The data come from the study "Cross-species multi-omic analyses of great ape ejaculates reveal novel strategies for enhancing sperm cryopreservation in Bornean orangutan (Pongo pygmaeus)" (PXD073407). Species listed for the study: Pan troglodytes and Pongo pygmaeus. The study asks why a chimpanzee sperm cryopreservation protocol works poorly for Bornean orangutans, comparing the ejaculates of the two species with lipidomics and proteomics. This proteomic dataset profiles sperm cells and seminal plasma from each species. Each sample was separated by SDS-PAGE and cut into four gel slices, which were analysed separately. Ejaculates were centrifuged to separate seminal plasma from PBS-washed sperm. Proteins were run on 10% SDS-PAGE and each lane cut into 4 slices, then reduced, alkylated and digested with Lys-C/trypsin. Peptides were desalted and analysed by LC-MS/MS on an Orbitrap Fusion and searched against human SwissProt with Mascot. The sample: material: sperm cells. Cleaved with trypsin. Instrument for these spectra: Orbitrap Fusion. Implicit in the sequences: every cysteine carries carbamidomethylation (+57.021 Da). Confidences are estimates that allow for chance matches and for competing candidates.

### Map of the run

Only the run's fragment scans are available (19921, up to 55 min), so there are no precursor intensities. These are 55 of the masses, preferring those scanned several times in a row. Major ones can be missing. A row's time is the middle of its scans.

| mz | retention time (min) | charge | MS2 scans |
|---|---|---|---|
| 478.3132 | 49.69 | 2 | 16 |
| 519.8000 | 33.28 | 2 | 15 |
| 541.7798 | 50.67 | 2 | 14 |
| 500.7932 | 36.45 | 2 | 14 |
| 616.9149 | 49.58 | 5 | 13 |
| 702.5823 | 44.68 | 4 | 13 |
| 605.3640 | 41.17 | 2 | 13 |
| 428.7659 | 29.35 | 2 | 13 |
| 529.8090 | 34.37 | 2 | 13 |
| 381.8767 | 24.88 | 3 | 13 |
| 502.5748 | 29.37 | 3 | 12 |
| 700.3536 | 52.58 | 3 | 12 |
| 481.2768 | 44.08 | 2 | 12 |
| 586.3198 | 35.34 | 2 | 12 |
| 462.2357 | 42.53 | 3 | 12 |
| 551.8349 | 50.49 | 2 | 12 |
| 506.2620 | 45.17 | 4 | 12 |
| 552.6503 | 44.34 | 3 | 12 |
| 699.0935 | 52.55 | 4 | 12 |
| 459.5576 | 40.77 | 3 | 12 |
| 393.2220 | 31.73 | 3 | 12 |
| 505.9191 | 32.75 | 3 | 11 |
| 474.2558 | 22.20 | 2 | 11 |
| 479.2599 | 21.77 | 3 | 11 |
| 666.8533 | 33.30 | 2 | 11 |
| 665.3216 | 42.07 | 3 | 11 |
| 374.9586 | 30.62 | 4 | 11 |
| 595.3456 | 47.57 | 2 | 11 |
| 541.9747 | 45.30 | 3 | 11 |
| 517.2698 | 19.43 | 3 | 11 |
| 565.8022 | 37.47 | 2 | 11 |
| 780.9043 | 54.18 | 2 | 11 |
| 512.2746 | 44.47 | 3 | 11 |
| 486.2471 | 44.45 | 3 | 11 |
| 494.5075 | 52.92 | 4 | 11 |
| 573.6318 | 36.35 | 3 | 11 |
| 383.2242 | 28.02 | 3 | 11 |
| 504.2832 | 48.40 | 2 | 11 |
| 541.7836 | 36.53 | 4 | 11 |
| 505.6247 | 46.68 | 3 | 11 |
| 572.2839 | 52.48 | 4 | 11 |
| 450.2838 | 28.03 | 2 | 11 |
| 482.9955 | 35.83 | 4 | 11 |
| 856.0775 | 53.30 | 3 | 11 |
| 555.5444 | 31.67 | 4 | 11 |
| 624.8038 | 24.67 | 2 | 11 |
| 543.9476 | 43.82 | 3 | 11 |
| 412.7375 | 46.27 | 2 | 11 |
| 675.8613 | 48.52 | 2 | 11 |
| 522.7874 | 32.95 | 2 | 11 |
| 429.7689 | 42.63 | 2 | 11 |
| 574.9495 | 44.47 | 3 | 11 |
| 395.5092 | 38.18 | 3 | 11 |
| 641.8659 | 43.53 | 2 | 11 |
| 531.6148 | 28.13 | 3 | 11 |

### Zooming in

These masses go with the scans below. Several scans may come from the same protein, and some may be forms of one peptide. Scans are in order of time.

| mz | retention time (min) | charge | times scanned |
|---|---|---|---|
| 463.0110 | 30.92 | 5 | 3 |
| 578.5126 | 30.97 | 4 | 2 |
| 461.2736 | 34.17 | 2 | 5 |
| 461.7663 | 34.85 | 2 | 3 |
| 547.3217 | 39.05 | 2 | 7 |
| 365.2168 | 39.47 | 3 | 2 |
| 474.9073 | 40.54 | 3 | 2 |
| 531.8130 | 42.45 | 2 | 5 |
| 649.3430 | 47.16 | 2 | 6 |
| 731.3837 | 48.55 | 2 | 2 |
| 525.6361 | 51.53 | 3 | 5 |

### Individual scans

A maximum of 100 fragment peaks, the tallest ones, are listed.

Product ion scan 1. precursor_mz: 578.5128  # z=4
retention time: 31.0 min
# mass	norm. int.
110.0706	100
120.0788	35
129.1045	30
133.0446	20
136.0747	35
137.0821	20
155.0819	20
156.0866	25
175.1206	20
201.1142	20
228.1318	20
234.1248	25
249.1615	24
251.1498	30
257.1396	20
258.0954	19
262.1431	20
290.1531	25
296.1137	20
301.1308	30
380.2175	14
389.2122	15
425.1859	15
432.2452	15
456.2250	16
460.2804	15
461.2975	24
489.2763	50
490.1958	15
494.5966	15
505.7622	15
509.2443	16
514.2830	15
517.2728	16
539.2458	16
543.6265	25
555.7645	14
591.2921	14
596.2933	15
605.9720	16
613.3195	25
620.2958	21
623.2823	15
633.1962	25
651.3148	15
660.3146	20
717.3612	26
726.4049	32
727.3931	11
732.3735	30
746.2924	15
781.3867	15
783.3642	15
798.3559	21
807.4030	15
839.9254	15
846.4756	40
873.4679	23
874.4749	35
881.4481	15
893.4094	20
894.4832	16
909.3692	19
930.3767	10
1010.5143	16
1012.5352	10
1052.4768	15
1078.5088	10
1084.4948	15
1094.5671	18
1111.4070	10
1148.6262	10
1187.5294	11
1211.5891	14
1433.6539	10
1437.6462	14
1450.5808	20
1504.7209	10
Suggested sequence: DGCYHLETSTHHFLSHVDR
Certainty: 90%
Source protein: Fascin (FSCN3, G2HJ99, Pan troglodytes)
Fragment ions:
imm(H): 110.07
imm(F): 120.08
imm(C(cam)): 133.04
imm(Y): 136.07
y1: 175.12
y3: 389.21
y8++: 505.76
y4-NH3: 509.24
y15+++: 605.97
b5: 633.20
y16+++: 660.31
b6: 746.29
y13++: 783.36
y14++: 839.93
y7: 873.47
y8: 1010.51

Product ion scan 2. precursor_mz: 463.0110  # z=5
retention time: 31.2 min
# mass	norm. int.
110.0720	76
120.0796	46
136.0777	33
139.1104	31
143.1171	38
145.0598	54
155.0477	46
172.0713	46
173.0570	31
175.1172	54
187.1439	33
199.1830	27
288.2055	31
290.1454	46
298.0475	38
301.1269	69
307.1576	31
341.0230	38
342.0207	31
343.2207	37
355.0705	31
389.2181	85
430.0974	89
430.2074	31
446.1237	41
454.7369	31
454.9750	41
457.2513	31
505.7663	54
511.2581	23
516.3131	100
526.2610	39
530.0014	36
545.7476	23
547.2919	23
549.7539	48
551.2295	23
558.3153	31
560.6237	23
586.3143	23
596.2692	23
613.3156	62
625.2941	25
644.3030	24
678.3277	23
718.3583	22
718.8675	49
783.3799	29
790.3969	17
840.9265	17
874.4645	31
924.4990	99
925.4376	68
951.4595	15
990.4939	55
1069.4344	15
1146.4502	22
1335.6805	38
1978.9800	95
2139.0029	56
The same neutral mass as scan 1, in a different charge state and at about the same time. Recurring here: that scan's y1, y3, y8++ and y13++.
Suggested sequence: DGCYHLETSTHHFLSHVDR
Certainty: 99%
Source protein: Fascin (FSCN3, G2HJ99, Pan troglodytes)
Fragment ions:
imm(H): 110.07
imm(F): 120.08
imm(Y): 136.08
a2: 145.06
b2-H2O: 155.05
b2: 173.06
y1: 175.12
y2: 290.15
y5++: 307.16
y3: 389.22
y8++: 505.77
y5-NH3: 596.27
y5: 613.32
y12++: 718.87
y13++: 783.38
b10-H2O: 1146.45
y11: 1335.68
y16: 1978.98
y17: 2139.00

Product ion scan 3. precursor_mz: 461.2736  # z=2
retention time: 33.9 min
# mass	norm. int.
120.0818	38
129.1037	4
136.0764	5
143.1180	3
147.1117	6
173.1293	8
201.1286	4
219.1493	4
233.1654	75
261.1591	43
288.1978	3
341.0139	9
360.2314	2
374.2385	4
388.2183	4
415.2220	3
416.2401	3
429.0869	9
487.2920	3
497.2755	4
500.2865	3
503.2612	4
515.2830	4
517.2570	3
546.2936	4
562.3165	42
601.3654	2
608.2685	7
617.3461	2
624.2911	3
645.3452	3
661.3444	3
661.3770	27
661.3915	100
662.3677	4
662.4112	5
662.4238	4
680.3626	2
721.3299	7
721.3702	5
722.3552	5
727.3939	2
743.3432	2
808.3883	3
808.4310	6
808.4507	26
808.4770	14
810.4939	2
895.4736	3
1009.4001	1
Suggested sequence: LFVTSGGLK
Certainty: 95%
Source protein: Sperm-associated antigen 6 (CK820_G0018956, G2HJB0, Pan troglodytes)
Fragment ions:
imm(F): 120.08
y1: 147.11
a2: 233.17
b2: 261.16
b3: 360.23
y4: 374.24
y6: 562.32
y7: 661.39
y8: 808.45

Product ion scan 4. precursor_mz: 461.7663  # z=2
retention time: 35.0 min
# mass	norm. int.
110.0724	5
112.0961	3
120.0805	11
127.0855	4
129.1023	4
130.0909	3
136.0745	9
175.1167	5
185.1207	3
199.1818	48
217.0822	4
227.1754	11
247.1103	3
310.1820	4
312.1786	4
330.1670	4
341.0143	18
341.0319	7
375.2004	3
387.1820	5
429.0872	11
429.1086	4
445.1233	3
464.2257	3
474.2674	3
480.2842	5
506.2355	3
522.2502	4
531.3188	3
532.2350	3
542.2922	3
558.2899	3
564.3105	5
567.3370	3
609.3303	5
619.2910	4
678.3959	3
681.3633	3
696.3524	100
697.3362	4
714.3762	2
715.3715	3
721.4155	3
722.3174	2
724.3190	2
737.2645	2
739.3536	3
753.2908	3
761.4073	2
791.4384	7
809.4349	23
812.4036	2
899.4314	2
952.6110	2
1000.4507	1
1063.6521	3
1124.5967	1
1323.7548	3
Suggested sequence: LLSELGYK
Certainty: 98%
Source protein: Testis-specific serine/threonine-protein kinase 6 (CK820_G0026029, A0A6D2WYI1, Pan troglodytes)
Fragment ions:
y1-H2O: 129.10
imm(Y): 136.07
a2: 199.18
int SE: 217.08
b2: 227.18
y2: 310.18
int LSE: 330.17
y4: 480.28
y5: 609.33
y6: 696.35
y7-H2O: 791.44
y7: 809.43

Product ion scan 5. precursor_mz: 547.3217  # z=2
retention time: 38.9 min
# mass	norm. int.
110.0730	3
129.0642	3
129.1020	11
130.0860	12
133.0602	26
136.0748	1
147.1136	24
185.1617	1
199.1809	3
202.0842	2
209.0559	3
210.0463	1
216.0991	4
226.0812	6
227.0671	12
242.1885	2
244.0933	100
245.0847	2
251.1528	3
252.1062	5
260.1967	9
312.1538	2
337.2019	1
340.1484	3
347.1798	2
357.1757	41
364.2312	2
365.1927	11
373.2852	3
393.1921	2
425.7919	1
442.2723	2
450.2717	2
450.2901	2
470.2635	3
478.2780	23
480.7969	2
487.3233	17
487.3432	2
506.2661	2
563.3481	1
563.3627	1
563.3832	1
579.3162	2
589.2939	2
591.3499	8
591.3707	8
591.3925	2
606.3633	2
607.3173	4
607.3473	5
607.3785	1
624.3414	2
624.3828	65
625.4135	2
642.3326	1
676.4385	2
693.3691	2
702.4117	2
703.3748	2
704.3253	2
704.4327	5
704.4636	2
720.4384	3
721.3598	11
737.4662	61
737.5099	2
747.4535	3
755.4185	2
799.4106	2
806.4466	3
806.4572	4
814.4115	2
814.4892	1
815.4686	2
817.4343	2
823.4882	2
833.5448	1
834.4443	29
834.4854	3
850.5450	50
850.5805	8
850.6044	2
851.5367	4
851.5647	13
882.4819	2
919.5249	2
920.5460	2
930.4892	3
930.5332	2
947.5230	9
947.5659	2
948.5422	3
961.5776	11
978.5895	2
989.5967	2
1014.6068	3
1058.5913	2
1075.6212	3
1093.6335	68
Suggested sequence: DQLIHNLLK
Certainty: 80%
Lower-ranked matches: DQLLHNLLK [20%]
Source protein: L-lactate dehydrogenase A chain (LDHA, Q5R1W9, Pan troglodytes)
Fragment ions, taking the likeliest candidate:
imm(H): 110.07
y1-H2O: 129.10
y1-NH3: 130.09
y1: 147.11
a2: 216.10
b2-H2O: 226.08
b2-NH3: 227.07
y2-H2O: 242.19
b2: 244.09
y2: 260.20
b3-NH3: 340.15
b3: 357.18
int LIH: 364.23
int IHN: 365.19
y3: 373.29
b4: 470.26
int LIHN: 478.28
y4: 487.32
b5: 607.32
y5-NH3: 607.35
y5: 624.38
a6: 693.37
b6-NH3: 704.33
y6-NH3: 720.44
b6: 721.36
y6: 737.47
a7: 806.45
b7-NH3: 817.43
b7: 834.44
y7: 850.55
b8-NH3: 930.49
b8: 947.52
y8-NH3: 961.58
prec: 1093.63

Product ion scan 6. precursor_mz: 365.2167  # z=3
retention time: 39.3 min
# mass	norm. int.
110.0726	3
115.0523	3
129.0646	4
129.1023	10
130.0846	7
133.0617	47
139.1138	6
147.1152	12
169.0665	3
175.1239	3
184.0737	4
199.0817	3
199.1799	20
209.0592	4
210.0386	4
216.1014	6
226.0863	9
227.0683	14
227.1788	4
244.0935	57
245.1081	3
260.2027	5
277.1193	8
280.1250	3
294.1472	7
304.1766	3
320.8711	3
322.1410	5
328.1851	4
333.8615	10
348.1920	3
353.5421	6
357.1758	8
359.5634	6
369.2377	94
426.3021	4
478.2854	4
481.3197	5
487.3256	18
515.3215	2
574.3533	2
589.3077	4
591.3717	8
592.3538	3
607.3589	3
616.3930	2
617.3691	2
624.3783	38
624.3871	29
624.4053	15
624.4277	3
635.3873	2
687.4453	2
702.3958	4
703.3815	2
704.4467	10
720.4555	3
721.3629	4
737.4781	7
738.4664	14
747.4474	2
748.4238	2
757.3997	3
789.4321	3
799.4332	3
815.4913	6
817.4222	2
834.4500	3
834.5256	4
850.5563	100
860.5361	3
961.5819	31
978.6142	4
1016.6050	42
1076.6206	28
Suggested sequence: DQLIHNLLK
Certainty: 80%
Lower-ranked matches: DQLLHNLLK [20%]
Source protein: L-lactate dehydrogenase A chain (LDHA, Q5R1W9, Pan troglodytes)
Fragment ions, taking the likeliest candidate:
imm(H): 110.07
y1-H2O: 129.10
y1-NH3: 130.08
y1: 147.12
a2: 216.10
b2-H2O: 226.09
b2-NH3: 227.07
b2: 244.09
b3: 357.18
y6++: 369.24
y4: 487.33
b5-H2O: 589.31
y5-NH3: 607.36
y5: 624.39
b6: 721.36
y6: 737.48
b7-NH3: 817.42
b7: 834.45
y7: 850.56
y8-NH3: 961.58
y8: 978.61

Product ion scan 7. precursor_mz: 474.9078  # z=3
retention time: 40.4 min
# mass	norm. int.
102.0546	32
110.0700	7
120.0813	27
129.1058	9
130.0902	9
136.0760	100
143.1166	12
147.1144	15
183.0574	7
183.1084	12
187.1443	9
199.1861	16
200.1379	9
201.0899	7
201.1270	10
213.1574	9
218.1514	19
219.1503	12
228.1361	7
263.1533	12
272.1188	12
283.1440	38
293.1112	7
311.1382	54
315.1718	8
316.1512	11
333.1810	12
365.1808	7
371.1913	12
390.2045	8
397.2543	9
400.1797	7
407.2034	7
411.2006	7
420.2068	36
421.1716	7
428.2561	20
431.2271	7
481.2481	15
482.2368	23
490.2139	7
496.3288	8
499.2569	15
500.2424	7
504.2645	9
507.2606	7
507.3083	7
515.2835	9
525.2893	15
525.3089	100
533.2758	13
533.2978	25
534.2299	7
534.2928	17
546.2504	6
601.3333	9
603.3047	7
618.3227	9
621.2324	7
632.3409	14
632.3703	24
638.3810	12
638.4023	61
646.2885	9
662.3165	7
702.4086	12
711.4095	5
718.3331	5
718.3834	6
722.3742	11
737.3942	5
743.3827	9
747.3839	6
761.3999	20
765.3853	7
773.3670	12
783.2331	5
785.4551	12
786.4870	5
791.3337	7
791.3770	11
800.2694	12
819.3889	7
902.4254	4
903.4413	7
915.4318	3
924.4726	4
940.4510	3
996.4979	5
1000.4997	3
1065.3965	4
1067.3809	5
Suggested sequence: QVAEAYEVLSDAK
Certainty: 99%
Source protein: DNAJB6 isoform 14 (DNAJB6, A0A6D2Y2D2, Pan troglodytes)
Fragment ions:
imm(E): 102.05
imm(Y): 136.08
y1: 147.11
a2: 200.14
y2-NH3: 201.13
y2: 218.15
b2: 228.14
y3-H2O: 315.17
y3-NH3: 316.15
y3: 333.18
y4: 420.21
b5-H2O: 481.25
b5-NH3: 482.24
b5: 499.26
y5-H2O: 515.28
y5: 533.30
y6: 632.37
b6: 662.32
y7-H2O: 743.38
y7: 761.40
b7-H2O: 773.37
b7: 791.38
y8: 924.47

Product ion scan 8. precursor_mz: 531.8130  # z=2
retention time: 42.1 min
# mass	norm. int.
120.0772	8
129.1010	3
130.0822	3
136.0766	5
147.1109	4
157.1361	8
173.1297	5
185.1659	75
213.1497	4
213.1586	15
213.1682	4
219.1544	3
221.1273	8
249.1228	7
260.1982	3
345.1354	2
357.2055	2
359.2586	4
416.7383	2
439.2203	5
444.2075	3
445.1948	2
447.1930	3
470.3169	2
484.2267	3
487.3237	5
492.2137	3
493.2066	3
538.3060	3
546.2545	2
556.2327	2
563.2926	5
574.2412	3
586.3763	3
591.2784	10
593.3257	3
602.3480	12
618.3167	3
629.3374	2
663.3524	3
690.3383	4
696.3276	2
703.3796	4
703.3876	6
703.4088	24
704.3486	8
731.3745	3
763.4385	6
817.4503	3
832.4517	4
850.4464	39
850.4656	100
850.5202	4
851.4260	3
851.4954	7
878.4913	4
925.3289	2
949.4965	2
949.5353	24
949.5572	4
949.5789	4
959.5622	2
Suggested sequence: IVFTDQVLK
Certainty: 99%
Source protein: Hyaluronidase (SPAM1, A0A6D2XR10, Pan troglodytes)
Fragment ions:
y1-H2O: 129.10
y1: 147.11
a2: 185.17
b2: 213.16
int FT-CO: 221.13
int FT: 249.12
y2: 260.20
y3: 359.26
y7-H2O++: 416.74
int TDQV: 444.21
y4: 487.32
y5: 602.35
y6: 703.41
b6: 704.35
y7-H2O: 832.45
y7: 850.47
y8: 949.54

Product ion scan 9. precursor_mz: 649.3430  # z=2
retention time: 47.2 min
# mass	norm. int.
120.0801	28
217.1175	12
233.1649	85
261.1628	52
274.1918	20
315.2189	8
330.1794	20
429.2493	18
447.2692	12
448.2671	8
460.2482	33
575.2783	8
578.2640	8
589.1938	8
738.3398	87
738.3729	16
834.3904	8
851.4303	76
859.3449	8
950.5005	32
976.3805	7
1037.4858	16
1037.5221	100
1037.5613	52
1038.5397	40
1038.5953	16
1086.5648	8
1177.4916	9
Suggested sequence: FISVIYDGEVR
Certainty: 99%
Source protein: Fascin (FSCN3, G2HJ99, Pan troglodytes)
Fragment ions:
imm(F): 120.08
a2: 233.16
b2: 261.16
y2: 274.19
b3-H2O: 330.18
b4-H2O: 429.25
y4: 460.25
y5: 575.28
y6: 738.34
y7-NH3: 834.39
y7: 851.43
y8: 950.50
y9: 1037.52

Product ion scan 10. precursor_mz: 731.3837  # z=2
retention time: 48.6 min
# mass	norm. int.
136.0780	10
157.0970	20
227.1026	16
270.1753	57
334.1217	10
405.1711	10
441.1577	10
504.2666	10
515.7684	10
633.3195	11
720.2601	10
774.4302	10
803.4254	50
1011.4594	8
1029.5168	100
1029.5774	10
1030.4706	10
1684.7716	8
Suggested sequence: GVLYPEGLELSER
Certainty: 90%
Source protein: Testis-specific serine/threonine-protein kinase 6 (CK820_G0026029, A0A6D2WYI1, Pan troglodytes)
Fragment ions:
imm(Y): 136.08
b2: 157.10
int PE: 227.10
y5: 633.32
y7: 803.43
y9: 1029.52

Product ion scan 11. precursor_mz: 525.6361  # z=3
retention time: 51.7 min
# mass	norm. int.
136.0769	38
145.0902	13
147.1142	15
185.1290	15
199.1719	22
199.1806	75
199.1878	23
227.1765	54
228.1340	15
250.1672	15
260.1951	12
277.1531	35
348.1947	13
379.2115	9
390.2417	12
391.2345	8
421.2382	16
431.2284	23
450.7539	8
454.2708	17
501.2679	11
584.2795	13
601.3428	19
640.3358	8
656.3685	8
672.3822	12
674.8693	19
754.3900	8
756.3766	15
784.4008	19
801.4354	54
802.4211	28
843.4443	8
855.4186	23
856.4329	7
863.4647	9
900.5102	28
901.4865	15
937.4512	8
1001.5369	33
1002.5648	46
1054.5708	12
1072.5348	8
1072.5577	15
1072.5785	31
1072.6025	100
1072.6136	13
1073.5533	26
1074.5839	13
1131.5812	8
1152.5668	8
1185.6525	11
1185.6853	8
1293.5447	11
Suggested sequence: IIYIATVEAFHVAK
Certainty: 99%
Source protein: Mitochondria-eating protein (CK820_G0003170, A0A803KL28, Pan troglodytes)
Fragment ions:
imm(Y): 136.08
y1: 147.11
int IA: 185.13
a2: 199.18
b2: 227.18
int IY: 277.15
int YIA: 348.19
b3: 390.24
y8++: 450.75
y4: 454.27
y9++: 501.27
y5: 601.34
y6: 672.38
y12++: 674.87
y7-NH3: 784.40
y7: 801.44
y8: 900.51
y9: 1001.54
y10-H2O: 1054.57
y10: 1072.58
y11: 1185.65

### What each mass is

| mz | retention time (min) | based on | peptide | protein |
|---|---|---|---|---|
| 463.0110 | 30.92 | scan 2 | DGCYHLETSTHHFLSHVDR | FSCN3 |
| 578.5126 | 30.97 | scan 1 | DGCYHLETSTHHFLSHVDR | FSCN3 |
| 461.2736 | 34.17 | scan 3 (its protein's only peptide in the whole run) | LFVTSGGLK | Sperm-associated antigen 6 (G2HJB0) (rests on one peptide) |
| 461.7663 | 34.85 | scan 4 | LLSELGYK | Testis-specific serine/threonine-protein kinase 6 (A0A6D2WYI1) |
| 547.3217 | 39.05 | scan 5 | DQLIHNLLK (I or L uncertain) | LDHA |
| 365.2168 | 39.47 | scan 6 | DQLIHNLLK (I or L uncertain) | LDHA |
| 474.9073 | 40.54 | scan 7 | QVAEAYEVLSDAK | DNAJB6 |
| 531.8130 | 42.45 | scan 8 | IVFTDQVLK | SPAM1 |
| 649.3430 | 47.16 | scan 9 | FISVIYDGEVR | FSCN3 |
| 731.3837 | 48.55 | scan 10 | GVLYPEGLELSER | Testis-specific serine/threonine-protein kinase 6 (A0A6D2WYI1) |
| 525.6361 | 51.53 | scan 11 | IIYIATVEAFHVAK | Mitochondria-eating protein (A0A803KL28) |

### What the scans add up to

- Scans 1, 2 and 9: 2 peptides of Fascin (FSCN3, G2HJ99, Pan troglodytes). These scans cover residues 186-204 and 275-285 of its 498 residues.
- Scans 4 and 10: 2 peptides of Testis-specific serine/threonine-protein kinase 6 (CK820_G0026029, A0A6D2WYI1, Pan troglodytes). These scans cover residues 6-13 and 227-239 of its 273 residues.